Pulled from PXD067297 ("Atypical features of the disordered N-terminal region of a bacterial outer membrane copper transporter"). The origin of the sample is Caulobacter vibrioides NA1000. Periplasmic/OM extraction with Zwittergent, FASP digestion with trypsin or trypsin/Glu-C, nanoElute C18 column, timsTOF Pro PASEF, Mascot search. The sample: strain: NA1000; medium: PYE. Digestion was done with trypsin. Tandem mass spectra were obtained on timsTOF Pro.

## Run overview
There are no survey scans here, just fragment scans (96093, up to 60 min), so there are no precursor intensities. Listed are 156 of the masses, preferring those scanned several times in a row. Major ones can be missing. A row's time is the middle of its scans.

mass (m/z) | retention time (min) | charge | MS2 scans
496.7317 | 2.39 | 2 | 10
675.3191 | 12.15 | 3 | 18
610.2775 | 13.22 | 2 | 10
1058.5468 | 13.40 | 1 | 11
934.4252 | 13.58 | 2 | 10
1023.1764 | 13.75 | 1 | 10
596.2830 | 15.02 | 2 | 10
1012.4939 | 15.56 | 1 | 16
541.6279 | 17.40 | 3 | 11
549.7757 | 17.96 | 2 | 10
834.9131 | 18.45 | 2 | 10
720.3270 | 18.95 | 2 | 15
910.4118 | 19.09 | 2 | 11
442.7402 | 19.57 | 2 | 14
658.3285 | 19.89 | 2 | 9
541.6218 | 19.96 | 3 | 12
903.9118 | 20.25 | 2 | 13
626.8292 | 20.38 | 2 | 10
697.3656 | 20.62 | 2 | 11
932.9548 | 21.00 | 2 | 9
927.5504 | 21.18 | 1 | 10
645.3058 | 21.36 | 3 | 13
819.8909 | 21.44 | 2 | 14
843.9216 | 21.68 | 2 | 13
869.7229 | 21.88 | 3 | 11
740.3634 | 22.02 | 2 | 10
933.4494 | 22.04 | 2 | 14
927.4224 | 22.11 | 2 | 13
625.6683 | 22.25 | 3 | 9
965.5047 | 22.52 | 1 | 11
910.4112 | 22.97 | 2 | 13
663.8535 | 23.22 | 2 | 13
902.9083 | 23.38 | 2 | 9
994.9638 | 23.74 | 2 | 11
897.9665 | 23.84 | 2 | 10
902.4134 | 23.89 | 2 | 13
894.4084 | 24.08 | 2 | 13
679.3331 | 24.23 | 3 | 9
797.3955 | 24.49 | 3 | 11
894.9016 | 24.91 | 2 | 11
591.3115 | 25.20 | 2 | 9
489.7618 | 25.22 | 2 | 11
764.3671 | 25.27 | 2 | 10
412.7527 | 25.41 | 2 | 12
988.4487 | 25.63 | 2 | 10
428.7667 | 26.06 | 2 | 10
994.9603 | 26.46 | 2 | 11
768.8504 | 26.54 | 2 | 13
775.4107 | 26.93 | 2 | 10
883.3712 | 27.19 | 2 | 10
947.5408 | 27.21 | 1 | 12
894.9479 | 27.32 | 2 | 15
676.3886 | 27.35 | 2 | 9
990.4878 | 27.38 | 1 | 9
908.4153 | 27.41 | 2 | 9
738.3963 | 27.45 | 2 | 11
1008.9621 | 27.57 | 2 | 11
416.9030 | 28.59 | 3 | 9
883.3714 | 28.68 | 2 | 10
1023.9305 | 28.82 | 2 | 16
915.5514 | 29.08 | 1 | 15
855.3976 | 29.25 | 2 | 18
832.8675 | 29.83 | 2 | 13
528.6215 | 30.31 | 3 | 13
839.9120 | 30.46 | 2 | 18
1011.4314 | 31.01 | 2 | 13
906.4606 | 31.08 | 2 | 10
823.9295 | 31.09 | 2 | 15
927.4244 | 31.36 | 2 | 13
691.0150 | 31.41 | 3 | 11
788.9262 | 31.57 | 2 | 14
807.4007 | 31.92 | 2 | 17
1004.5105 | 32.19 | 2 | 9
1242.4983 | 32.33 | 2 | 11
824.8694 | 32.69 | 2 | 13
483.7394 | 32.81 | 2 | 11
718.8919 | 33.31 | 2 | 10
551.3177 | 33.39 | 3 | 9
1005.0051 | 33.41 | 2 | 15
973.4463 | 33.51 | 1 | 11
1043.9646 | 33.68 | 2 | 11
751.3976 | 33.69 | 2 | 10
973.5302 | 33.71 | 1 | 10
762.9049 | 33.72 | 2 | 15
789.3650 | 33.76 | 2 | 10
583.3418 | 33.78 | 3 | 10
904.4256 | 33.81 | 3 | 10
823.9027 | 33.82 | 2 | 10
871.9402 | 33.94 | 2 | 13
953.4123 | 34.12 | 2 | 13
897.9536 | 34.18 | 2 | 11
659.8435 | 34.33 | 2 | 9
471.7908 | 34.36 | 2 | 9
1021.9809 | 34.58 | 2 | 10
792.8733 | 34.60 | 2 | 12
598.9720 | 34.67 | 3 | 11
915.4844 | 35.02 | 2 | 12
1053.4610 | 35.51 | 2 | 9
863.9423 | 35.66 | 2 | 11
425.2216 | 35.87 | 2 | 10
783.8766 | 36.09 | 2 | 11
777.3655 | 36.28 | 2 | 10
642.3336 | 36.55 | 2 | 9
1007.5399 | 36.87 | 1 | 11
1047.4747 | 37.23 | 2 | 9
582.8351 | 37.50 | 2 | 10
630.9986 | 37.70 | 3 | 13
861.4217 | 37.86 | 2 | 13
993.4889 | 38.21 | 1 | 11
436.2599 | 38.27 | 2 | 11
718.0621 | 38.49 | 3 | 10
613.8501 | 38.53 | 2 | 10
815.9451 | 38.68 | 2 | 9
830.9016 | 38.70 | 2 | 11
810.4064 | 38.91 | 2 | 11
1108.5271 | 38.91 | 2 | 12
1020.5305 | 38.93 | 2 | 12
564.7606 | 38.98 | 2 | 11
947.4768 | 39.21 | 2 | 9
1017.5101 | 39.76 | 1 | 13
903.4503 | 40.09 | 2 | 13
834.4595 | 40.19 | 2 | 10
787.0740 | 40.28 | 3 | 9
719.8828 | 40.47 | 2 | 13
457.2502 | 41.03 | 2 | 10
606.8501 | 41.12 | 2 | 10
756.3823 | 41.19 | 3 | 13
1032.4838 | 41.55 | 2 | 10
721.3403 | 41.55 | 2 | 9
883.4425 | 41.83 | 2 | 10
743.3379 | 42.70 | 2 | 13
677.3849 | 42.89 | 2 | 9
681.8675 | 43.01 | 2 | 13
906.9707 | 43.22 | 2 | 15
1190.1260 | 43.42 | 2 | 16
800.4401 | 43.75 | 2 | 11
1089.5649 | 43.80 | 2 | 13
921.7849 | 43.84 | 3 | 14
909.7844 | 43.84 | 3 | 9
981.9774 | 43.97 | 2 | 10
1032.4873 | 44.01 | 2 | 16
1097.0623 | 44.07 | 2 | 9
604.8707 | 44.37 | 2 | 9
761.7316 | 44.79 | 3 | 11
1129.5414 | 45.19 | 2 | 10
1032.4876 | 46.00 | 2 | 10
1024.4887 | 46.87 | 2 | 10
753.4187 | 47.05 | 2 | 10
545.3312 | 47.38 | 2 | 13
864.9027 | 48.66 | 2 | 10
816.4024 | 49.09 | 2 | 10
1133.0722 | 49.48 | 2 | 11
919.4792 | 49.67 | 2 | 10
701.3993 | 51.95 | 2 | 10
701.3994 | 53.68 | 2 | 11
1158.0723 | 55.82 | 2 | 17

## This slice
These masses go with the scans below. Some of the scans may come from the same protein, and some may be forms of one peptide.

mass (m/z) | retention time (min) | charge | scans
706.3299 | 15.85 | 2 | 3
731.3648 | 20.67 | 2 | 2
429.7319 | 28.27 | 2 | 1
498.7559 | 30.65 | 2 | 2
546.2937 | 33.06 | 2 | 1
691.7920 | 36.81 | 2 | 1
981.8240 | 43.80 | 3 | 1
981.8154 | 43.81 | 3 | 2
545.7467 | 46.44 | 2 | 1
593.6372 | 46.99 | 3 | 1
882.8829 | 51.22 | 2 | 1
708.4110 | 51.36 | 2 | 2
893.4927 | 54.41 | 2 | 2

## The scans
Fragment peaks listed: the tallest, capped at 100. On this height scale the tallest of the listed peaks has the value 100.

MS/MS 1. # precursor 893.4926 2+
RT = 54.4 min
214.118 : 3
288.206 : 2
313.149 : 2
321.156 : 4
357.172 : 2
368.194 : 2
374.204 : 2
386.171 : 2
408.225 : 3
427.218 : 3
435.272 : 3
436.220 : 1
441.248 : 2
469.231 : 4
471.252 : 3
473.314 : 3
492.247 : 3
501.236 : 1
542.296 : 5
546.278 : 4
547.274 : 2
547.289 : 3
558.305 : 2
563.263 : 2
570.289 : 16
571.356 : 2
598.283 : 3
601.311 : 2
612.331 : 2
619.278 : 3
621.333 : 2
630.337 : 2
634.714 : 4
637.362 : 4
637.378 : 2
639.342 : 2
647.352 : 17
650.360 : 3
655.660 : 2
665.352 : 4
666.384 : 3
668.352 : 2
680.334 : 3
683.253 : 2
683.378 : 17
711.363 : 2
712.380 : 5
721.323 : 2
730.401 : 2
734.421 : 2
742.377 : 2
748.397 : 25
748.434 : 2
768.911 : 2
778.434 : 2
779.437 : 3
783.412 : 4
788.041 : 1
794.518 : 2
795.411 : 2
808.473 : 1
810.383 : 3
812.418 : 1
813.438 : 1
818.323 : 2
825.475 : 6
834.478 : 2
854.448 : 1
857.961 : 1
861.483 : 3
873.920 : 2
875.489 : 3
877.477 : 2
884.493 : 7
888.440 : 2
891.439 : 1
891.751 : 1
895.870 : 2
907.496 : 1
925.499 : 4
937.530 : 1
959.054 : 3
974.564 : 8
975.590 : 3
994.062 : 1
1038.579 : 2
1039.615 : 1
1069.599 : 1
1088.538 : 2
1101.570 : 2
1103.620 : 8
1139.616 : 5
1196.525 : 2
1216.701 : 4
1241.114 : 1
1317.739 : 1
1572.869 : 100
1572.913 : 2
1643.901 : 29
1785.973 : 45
Fragment matches: 1572.87 [y(14)] | 1785.97 [precursor] | 1643.90 [y(15)] | 748.40 [y(6)] | 647.35 [y(5)] | 683.38 [b(8)] | 570.29 [b(7)] | 1103.62 [y(9)] | 974.56 [y(8)] | 884.49 [precursor-H2O++] | 1139.62 [b(12)] | 542.30 [a(7)] | 665.35 [b(8)-H2O] | 1216.70 [y(10)] | 925.50 [b(10)] | 435.27 [y(3)] | 427.22 [LTPD internal] | 650.36 [y(11)-H2O++] | 214.12 [b(3)] | 861.48 [y(7)] | 368.19 [b(5)] | 288.21 [y(2)] | 778.43 [y(14)-NH3++] | 630.34 [y(5)-NH3] | 1038.58 [b(11)] | 730.40 [y(6)-H2O] | 857.96 [y(16)++] | 907.50 [b(10)-H2O] | 813.44 [y(15)-H2O++] | 1317.74 [y(11)] | 812.42 [b(9)]
Putative IDs:
1. AAAPGTTIEILTPDFLR, 99%
Source protein: Lipoyl synthase (lipA, B8GW82)

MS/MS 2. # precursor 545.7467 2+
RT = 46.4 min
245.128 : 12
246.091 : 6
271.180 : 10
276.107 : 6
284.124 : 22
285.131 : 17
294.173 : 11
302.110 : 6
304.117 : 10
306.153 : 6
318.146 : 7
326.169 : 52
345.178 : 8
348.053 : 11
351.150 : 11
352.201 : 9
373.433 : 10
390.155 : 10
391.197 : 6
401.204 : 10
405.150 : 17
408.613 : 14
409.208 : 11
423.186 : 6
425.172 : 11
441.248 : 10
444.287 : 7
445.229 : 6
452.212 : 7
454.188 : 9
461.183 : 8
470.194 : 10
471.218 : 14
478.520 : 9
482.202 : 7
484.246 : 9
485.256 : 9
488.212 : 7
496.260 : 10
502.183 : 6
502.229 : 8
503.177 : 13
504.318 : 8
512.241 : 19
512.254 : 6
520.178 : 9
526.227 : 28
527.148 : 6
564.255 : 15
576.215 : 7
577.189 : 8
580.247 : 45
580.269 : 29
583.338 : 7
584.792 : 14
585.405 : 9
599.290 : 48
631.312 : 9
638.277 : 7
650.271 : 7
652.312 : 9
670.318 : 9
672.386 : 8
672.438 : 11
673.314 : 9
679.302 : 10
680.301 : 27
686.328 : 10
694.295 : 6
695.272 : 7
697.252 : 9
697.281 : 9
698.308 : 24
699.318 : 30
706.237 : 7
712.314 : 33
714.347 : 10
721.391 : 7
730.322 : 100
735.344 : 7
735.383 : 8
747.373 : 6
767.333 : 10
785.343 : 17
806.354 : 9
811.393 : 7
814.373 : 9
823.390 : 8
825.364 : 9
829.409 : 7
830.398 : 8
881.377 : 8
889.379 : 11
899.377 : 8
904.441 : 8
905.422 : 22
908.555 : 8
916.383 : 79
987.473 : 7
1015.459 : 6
Fragment matches: 916.38 [b(8)] | 680.30 [b(6)-H2O] | 698.31 [b(6)] | 284.12 [b(3)] | 512.24 [b(5)] | 785.34 [b(7)] | 767.33 [b(7)-H2O] | 670.32 [a(6)] | 484.25 [a(5)] | 904.44 [y(8)] | 306.15 [y(3)] | 1015.46 [b(9)] | 694.30 [y(6)]
Putative IDs:
1. GEPLDWSMVG, 99%
Source protein: NeuB-family N-acetylneuraminate synthase (CCNA_02961, A0A0H3CBW2)

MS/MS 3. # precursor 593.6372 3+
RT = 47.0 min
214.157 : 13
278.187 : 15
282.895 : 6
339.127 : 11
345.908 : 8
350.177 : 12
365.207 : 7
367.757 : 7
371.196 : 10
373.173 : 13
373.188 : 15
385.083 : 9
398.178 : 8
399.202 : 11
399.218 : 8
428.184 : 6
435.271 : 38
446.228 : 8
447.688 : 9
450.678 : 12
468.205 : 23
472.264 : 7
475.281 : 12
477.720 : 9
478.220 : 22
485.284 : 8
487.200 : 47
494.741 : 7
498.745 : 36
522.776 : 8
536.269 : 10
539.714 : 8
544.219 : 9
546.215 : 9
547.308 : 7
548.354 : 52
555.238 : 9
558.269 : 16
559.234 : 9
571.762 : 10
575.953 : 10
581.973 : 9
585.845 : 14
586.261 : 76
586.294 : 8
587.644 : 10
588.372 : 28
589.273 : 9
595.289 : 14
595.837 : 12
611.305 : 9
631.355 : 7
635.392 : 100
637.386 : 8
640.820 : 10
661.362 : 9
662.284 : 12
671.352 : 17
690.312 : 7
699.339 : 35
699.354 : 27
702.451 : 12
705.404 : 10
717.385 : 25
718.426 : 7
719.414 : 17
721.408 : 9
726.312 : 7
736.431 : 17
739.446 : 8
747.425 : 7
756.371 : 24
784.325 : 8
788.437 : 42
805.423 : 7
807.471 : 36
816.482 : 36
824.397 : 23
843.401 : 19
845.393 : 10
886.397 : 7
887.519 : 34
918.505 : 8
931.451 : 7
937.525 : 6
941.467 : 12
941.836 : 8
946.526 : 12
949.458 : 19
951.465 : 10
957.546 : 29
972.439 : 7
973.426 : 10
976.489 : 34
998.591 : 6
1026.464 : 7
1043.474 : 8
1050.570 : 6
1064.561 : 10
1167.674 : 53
Fragment matches: 635.39 [y(5)] | 586.26 [b(5)] | 548.35 [y(4)] | 487.20 [b(4)] | 435.27 [y(3)] | 807.47 [y(7)] | 699.34 [b(6)] | 756.37 [b(7)] | 843.40 [b(8)] | 736.43 [y(6)] | 719.41 [y(6)-NH3] | 671.35 [a(6)] | 558.27 [a(5)] | 350.18 [b(6)++] | 587.64 [precursor-H2O+++] | 477.72 [b(9)-H2O++] | 918.51 [y(8)-H2O] | 1043.47 [b(10)] | 718.43 [y(6)-H2O] | 972.44 [b(9)]
Putative IDs:
1. AHYDVLGSEATSLLFR, 99%
Source protein: NeuB-family N-acetylneuraminate synthase (CCNA_02961, A0A0H3CBW2)

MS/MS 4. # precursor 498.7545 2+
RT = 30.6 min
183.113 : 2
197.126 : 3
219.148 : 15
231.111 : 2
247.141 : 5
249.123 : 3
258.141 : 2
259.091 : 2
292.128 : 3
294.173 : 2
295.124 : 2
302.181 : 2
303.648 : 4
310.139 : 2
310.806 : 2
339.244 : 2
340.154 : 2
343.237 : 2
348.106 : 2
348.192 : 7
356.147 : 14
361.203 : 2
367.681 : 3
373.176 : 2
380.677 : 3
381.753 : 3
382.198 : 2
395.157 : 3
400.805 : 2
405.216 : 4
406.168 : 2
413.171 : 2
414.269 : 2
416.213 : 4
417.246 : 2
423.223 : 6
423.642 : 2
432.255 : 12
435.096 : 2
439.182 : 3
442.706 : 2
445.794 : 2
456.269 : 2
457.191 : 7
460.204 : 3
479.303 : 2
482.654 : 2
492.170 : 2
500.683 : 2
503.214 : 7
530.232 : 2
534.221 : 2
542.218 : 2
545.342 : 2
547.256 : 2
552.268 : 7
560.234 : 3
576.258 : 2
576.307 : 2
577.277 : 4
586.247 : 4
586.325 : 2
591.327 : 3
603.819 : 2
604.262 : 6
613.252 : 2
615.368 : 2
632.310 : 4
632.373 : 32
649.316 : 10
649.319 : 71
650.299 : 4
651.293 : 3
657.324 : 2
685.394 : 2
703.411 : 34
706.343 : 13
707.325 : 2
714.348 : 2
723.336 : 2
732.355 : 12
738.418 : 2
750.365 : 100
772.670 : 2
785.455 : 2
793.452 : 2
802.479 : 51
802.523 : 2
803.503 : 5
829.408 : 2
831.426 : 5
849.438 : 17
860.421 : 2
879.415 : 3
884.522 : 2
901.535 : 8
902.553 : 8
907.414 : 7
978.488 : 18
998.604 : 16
Fragment matches: 750.37 [y(6)] | 649.32 [y(5)] | 849.44 [y(7)] | 219.15 [a(2)] | 356.15 [PEE internal] | 732.36 [y(6)-H2O] | 503.21 [PEEF internal] | 457.19 [TPEE internal] | 348.19 [b(3)] | 552.27 [y(4)] | 423.22 [y(3)] | 247.14 [b(2)] | 831.43 [y(7)-H2O] | 405.22 [y(3)-H2O] | 416.21 [y(7)-H2O++]
Putative IDs:
1. FVTPEEFK, 99%
Source protein: Lipoyl synthase (lipA, B8GW82)

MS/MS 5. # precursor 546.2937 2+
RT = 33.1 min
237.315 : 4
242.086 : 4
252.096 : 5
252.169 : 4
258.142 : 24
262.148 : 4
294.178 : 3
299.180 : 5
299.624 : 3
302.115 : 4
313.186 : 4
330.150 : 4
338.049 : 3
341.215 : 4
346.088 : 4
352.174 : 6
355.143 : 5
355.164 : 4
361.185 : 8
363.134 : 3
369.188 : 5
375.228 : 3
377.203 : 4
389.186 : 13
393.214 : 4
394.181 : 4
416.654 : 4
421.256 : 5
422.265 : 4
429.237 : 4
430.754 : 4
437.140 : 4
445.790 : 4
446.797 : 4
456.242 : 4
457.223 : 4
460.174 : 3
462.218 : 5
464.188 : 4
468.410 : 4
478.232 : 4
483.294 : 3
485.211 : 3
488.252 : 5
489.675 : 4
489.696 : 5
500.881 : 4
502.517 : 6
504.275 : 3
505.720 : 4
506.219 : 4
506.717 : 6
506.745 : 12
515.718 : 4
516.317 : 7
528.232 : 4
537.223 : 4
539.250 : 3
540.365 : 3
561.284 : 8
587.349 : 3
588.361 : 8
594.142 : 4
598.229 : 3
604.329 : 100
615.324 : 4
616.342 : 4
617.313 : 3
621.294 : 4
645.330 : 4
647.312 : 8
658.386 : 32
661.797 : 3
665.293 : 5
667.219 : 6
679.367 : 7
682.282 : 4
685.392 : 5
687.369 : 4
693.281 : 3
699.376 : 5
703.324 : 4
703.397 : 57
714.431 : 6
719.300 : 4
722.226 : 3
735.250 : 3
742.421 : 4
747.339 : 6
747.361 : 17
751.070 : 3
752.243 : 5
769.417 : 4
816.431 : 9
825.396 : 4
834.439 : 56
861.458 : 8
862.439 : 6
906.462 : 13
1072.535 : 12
Fragment matches: 604.33 [y(6)] | 703.40 [y(7)] | 834.44 [y(8)] | 258.14 [b(3)] | 389.19 [b(4)] | 816.43 [y(8)-H2O] | 488.25 [b(5)] | 685.39 [y(7)-H2O] | 377.20 [y(3)]
Putative IDs:
1. SGLMVGLGETK, 90%
Source protein: Lipoyl synthase (lipA, B8GW82)

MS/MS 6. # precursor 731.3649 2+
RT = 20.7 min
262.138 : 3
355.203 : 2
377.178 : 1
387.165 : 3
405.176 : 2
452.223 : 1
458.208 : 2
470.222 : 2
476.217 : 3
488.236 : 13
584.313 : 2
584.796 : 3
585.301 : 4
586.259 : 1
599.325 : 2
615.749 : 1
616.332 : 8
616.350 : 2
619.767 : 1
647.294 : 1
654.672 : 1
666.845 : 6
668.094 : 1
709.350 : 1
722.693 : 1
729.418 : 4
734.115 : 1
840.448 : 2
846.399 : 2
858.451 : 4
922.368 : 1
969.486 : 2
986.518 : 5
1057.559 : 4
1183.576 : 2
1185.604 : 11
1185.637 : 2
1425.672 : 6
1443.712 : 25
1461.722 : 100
Fragment matches: 1461.72 [precursor] | 488.24 [y(4)] | 1185.60 [y(10)] | 616.33 [y(5)] | 666.85 [y(11)++] | 986.52 [y(8)] | 858.45 [y(7)] | 729.42 [y(6)] | 1057.56 [y(9)] | 585.30 [y(10)-NH3++ M+1] | 387.17 [b(3)-H2O] | 476.22 [b(4)] | 584.80 [y(10)-NH3++] | 262.14 [y(2)] | 840.45 [y(7)-H2O] | 405.18 [b(3)] | 1183.58 [b(10)-NH3] | 846.40 [b(7)] | 458.21 [b(4)-H2O] | 470.22 [y(4)-H2O] | 969.49 [y(8)-NH3] | 584.31 [y(10)-H2O++] | 586.26 [b(5)-H2O] | 377.18 [a(3)]
Putative IDs:
1. EFQAQELKPEDK, 99%
Source protein: Uncharacterized protein (CCNA_02565, A0A0H3CAU9)

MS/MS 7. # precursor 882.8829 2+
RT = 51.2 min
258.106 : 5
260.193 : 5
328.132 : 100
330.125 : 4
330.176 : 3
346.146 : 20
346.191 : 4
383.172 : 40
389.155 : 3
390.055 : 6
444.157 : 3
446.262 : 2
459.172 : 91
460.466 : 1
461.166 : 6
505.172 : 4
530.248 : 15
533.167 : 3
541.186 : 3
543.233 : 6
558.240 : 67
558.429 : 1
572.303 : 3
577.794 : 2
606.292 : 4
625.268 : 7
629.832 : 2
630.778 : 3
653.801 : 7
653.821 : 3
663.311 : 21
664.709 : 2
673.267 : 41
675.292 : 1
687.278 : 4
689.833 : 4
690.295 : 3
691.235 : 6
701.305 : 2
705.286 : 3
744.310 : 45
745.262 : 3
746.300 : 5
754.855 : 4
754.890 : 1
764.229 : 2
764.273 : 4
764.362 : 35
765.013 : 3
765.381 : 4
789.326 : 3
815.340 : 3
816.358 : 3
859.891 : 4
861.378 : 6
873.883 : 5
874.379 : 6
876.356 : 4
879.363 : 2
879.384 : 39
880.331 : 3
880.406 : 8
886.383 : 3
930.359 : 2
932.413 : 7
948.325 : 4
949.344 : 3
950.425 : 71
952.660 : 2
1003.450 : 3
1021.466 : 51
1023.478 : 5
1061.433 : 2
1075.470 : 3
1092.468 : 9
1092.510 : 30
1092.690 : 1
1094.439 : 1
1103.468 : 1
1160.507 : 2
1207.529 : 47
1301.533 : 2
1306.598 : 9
Fragment matches: 328.13 [b(3)] | 459.17 [b(4)] | 950.43 [y(9)] | 558.24 [b(5)] | 1021.47 [y(10)] | 1207.53 [y(12)] | 744.31 [b(7)] | 673.27 [b(6)] | 879.38 [y(8)] | 764.36 [y(7)] | 1092.51 [y(11)] | 663.31 [y(6)] | 346.15 [MVD internal] | 530.25 [a(5)] | 1306.60 [y(13)] | 653.80 [y(13)++] | 932.41 [y(9)-H2O] | 861.38 [y(8)-H2O] | 874.38 [precursor-NH3++] | 260.19 [y(2)] | 873.88 [precursor-H2O++] | 606.29 [y(5)] | 886.38 [b(9)] | 1003.45 [y(10)-H2O] | 1075.47 [y(11)-NH3] | 815.34 [b(8)] | 446.26 [y(4)]
Putative IDs:
1. C(pyrocam)LAMVDAAADTGC(cam)DAIK, 70%
Source protein: NeuB-family N-acetylneuraminate synthase (CCNA_02961, A0A0H3CBW2), if the peptide is right

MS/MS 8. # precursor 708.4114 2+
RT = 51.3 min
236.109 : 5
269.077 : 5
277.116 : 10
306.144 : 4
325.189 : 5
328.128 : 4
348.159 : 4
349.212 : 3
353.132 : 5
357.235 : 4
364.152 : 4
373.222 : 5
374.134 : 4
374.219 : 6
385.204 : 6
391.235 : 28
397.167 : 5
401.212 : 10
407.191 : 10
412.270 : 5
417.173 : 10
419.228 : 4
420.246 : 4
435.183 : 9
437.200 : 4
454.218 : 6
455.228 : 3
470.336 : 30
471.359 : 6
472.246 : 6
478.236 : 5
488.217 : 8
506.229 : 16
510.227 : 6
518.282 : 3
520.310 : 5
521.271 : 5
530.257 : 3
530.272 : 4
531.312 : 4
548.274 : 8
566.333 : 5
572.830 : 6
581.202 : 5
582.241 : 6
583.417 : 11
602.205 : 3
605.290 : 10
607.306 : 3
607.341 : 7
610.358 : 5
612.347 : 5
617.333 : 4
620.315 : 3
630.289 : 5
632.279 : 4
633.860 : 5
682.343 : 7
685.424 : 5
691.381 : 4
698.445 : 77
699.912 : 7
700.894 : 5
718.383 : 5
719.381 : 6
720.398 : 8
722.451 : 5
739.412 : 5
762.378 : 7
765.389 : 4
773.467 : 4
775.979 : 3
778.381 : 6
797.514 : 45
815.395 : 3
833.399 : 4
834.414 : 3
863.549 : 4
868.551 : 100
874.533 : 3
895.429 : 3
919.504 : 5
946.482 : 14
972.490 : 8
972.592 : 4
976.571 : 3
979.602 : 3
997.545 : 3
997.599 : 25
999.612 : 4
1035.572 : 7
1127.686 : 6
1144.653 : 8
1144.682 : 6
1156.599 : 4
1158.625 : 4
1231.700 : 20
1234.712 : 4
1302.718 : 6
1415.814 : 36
Fragment matches: 868.55 [y(8)] | 698.45 [y(6)] | 797.51 [y(7)] | 1415.81 [precursor] | 470.34 [y(4)] | 391.24 [a(4)] | 997.60 [y(9)] | 1231.70 [y(11)] | 946.48 [b(9)] | 583.42 [y(5)] | 277.12 [FE internal] | 401.21 [b(4)-H2O] | 548.27 [b(5)] | 1144.65 [y(10)] | 607.34 [y(11)-H2O++] | 572.83 [y(10)++] | 1302.72 [y(12)] | 718.38 [b(7)] | 364.15 [SFE internal] | 419.23 [b(4)] | 833.40 [b(8)] | 306.14 [ASF internal] | 530.26 [b(5)-H2O] | 979.60 [y(9)-H2O] | 815.40 [b(8)-H2O]
Putative IDs:
1. IASFEAVDLPLIK, 99%
Source protein: NeuB-family N-acetylneuraminate synthase (CCNA_02961, A0A0H3CBW2)

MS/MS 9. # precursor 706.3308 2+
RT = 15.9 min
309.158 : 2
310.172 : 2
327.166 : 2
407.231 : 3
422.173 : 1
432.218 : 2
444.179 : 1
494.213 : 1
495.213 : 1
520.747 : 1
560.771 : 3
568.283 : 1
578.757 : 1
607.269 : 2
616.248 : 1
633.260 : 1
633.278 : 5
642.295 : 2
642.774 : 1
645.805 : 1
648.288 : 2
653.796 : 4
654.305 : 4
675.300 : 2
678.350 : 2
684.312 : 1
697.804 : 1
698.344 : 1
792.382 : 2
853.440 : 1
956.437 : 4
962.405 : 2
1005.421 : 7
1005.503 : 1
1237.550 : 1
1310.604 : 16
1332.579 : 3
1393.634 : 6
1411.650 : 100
Fragment matches: 1310.60 [y(11)] | 1005.42 [b(9)] | 633.28 [b(11)++] | 956.44 [y(7)] | 407.23 [y(3)] | 678.35 [y(5)] | 607.27 [y(10)++] | 309.16 [b(4)-H2O] | 310.17 [y(2)] | 327.17 [b(4)] | 578.76 [y(9)++] | 494.21 [b(9)-H2O++] | 697.80 [precursor-NH3++]
Putative IDs:
1. TPGAEYDRDPYK, 99%
Source protein: Uncharacterized protein (CCNA_02565, A0A0H3CAU9)

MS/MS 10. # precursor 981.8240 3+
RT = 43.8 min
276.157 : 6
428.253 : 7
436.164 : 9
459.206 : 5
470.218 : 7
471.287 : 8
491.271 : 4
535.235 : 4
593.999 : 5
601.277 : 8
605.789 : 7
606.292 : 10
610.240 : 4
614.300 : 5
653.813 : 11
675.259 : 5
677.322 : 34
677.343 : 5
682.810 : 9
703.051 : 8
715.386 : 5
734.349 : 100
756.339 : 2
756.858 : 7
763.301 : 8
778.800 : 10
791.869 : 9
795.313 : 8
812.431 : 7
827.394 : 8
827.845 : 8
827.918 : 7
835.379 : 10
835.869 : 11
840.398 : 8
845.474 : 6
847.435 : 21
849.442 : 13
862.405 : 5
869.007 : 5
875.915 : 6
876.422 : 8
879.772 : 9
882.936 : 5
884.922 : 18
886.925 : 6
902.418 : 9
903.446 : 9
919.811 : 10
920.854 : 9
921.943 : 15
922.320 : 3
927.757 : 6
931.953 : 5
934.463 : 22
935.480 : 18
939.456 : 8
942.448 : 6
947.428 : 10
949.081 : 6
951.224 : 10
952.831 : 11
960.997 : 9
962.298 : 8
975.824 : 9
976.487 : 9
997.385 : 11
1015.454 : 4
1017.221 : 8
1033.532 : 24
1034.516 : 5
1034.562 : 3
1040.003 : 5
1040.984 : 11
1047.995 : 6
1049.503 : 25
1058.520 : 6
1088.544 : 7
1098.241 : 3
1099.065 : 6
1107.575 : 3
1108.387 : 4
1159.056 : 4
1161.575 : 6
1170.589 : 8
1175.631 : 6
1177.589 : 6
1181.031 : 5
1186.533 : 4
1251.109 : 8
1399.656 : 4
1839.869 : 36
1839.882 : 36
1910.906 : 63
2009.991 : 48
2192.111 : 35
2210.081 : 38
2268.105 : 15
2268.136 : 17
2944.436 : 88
Fragment matches: 734.35 [y(7)] | 1910.91 [b(20)] | 2009.99 [b(21)] | 2210.08 [b(23)] | 1839.87 [b(19)] | 2192.11 [b(23)-H2O] | 677.32 [y(6)] | 1033.53 [y(10)] | 934.46 [y(9)] | 847.44 [y(8)] | 884.92 [b(18)++] | 606.29 [y(5)] | 947.43 [b(9)] | 835.38 [b(17)++] | 791.87 [b(16)++] | 975.82 [precursor-H2O+++] | 876.42 [b(18)-H2O++ M+1] | 428.25 [y(4)-H2O] | 276.16 [y(2)] | 875.92 [b(18)-H2O++] | 1048.00 [y(22)-NH3++] | 1040.00 [b(22)-H2O++] | 756.34 [b(15)++]
Putative IDs:
1. FGC(cam)PIGLSDHTPGTAASVAAVSLGAC(cam)AVEK, 90%
Source protein: NeuB-family N-acetylneuraminate synthase (CCNA_02961, A0A0H3CBW2)

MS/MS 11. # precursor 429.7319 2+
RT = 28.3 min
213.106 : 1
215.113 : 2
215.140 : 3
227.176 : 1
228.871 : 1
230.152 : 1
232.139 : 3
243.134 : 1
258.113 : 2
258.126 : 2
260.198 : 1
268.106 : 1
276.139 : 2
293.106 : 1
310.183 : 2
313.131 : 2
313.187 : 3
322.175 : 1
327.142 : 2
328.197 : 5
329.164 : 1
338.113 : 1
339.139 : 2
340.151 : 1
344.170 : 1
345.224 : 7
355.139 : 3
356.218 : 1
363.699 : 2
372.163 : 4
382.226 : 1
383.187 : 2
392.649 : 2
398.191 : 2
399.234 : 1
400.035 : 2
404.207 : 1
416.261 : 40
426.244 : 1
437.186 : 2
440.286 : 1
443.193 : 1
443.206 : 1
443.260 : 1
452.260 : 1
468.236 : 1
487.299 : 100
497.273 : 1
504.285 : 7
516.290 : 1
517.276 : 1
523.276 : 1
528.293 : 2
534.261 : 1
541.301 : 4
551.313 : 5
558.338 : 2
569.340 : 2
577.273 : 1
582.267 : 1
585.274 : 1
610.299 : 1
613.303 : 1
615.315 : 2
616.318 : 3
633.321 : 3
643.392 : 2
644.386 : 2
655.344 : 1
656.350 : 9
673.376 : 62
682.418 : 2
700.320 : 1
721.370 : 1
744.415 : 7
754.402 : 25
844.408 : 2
Fragment matches: 487.30 [y(5)] | 673.38 [y(6)] | 416.26 [y(4)] | 656.35 [y(6)-NH3] | 744.42 [y(7)] | 345.22 [y(3)] | 328.20 [y(3)-NH3] | 372.16 [b(3)] | 355.14 [b(3)-NH3] | 232.14 [y(2)] | 313.19 [AALG internal] | 215.11 [y(2)-NH3] | 610.30 [b(6)-NH3] | 344.17 [a(3)] | 399.23 [y(4)-NH3] | 443.21 [b(4)]
Putative IDs:
1. NAWAALGR, 99%
Source protein: NeuB-family N-acetylneuraminate synthase (CCNA_02961, A0A0H3CBW2)

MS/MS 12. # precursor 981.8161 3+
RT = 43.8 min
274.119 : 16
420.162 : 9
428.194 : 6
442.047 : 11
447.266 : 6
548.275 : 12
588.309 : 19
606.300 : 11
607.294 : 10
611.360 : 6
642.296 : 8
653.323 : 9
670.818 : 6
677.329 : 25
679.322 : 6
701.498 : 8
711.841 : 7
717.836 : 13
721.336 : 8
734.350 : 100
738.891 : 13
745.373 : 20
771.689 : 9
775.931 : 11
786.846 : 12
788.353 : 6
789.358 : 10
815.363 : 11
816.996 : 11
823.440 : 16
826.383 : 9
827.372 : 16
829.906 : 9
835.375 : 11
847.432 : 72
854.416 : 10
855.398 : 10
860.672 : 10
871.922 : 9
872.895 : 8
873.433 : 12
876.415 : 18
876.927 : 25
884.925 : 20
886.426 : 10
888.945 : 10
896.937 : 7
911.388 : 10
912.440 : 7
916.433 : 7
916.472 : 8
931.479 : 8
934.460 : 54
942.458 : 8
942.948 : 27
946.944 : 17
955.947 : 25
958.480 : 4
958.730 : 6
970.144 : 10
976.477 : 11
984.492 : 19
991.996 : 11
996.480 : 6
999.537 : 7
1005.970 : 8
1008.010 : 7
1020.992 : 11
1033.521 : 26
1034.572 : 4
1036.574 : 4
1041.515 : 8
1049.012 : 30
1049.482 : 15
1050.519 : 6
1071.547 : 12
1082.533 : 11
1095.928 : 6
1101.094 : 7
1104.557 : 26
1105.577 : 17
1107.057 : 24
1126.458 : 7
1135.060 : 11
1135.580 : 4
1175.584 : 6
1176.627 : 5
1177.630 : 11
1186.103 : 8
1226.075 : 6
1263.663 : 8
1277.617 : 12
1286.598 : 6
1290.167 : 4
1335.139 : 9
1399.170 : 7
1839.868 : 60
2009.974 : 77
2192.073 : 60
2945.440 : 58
Same precursor as scan 10 and at about the same time. The peaks in common include scan 10's b(19), b(21), y(5), y(6), y(7), y(8), y(9) and y(10).
Fragment matches: 734.35 [y(7)] | 2009.97 [b(21)] | 847.43 [y(8)] | 1839.87 [b(19)] | 2192.07 [b(23)-H2O] | 934.46 [y(9)] | 1049.01 [b(22)++] | 1033.52 [y(10)] | 1104.56 [y(11)] | 677.33 [y(6)] | 955.95 [b(20)++] | 745.37 [b(7)] | 884.93 [b(18)++] | 588.31 [y(12)++] | 946.94 [b(20)-H2O++] | 835.38 [b(17)++] | 606.30 [y(5)] | 826.38 [b(17)-H2O++] | 916.47 [y(9)-H2O] | 711.84 [b(14)-H2O++] | 1399.17 [b(29)++] | 428.19 [GC(cam)PI internal] | 996.48 [b(21)-H2O++] | 1290.17 [y(27)++]
Putative IDs:
1. FGC(cam)PIGLSDHTPGTAASVAAVSLGAC(cam)AVEK, 90%
Source protein: NeuB-family N-acetylneuraminate synthase (CCNA_02961, A0A0H3CBW2)

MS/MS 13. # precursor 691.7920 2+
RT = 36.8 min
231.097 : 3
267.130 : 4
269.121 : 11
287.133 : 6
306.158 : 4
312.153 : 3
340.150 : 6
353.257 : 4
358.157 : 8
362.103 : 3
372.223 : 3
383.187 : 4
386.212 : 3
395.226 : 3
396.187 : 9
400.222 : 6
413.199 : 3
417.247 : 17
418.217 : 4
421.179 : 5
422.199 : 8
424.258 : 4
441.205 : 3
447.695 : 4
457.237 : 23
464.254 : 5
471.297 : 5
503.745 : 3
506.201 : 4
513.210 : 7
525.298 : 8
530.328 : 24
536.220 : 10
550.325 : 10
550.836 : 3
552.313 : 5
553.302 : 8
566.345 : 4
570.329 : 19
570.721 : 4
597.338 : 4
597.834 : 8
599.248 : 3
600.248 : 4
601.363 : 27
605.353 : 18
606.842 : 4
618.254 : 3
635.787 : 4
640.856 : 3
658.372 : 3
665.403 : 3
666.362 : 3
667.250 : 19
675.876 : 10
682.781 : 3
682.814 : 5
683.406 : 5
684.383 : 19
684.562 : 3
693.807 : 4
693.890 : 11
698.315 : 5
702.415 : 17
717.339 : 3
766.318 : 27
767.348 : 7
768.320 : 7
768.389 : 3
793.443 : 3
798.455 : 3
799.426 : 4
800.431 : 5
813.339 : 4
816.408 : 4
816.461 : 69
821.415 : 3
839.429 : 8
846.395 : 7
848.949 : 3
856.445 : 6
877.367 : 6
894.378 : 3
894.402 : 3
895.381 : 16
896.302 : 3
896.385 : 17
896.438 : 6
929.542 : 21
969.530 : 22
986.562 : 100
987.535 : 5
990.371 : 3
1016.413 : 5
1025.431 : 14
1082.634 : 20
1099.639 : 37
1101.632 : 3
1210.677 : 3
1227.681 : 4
Fragment matches: 766.32 [y(6)] | 667.25 [y(5)] | 1025.43 [y(8)] | 536.22 [y(4)] | 358.16 [b(3)] | 513.21 [y(8)++] | 340.15 [b(3)-H2O] | 877.37 [y(7)-NH3] | 421.18 [y(3)] | 698.32 [b(6)-H2O] | 447.70 [y(7)++] | 306.16 [y(2)] | 231.10 [a(2)] | 682.78 [precursor-H2O++] | 599.25 [b(5)-H2O] | 618.25 [y(10)-H2O++] | 894.38 [y(7)]
Putative IDs:
1. EEVMQVMDDMR, 90%
Source protein: Lipoyl synthase (lipA, B8GW82)

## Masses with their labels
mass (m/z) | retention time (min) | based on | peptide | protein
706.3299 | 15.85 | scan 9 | TPGAEYDRDPYK | Uncharacterized protein (A0A0H3CAU9)
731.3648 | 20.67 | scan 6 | EFQAQELKPEDK | Uncharacterized protein (A0A0H3CAU9)
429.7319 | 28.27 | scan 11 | NAWAALGR | NeuB-family N-acetylneuraminate synthase (A0A0H3CBW2)
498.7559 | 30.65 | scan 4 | FVTPEEFK | lipA
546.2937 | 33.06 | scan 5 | SGLMVGLGETK | lipA
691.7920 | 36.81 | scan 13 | EEVMQVMDDMR | lipA
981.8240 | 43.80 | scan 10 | FGC(cam)PIGLSDHTPGTAASVAAVSLGAC(cam)AVEK | NeuB-family N-acetylneuraminate synthase (A0A0H3CBW2)
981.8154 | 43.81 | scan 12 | FGC(cam)PIGLSDHTPGTAASVAAVSLGAC(cam)AVEK | NeuB-family N-acetylneuraminate synthase (A0A0H3CBW2)
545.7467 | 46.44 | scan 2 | GEPLDWSMVG | NeuB-family N-acetylneuraminate synthase (A0A0H3CBW2)
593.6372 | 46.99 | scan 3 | AHYDVLGSEATSLLFR | NeuB-family N-acetylneuraminate synthase (A0A0H3CBW2)
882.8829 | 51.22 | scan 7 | C(pyrocam)LAMVDAAADTGC(cam)DAIK (uncertain) | NeuB-family N-acetylneuraminate synthase (A0A0H3CBW2), if the peptide is right
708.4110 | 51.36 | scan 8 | IASFEAVDLPLIK | NeuB-family N-acetylneuraminate synthase (A0A0H3CBW2)
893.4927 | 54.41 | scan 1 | AAAPGTTIEILTPDFLR | lipA

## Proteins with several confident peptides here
- Scans 1, 4, 5 and 13: 4 peptides of Lipoyl synthase (lipA, B8GW82). These scans cover residues 154-170, 227-248 and 273-280 of its 325 residues.
- Scans 2, 3, 8, 10, 11 and 12: 5 peptides of NeuB-family N-acetylneuraminate synthase (CCNA_02961, A0A0H3CBW2). These scans cover residues 139-151, 215-244, 275-298 and 347-356 of its 356 residues. Scan 7 may belong here too.
- Scans 6 and 9: 2 peptides of Uncharacterized protein (CCNA_02565, A0A0H3CAU9). These scans cover residues 49-60 and 111-122 of its 183 residues.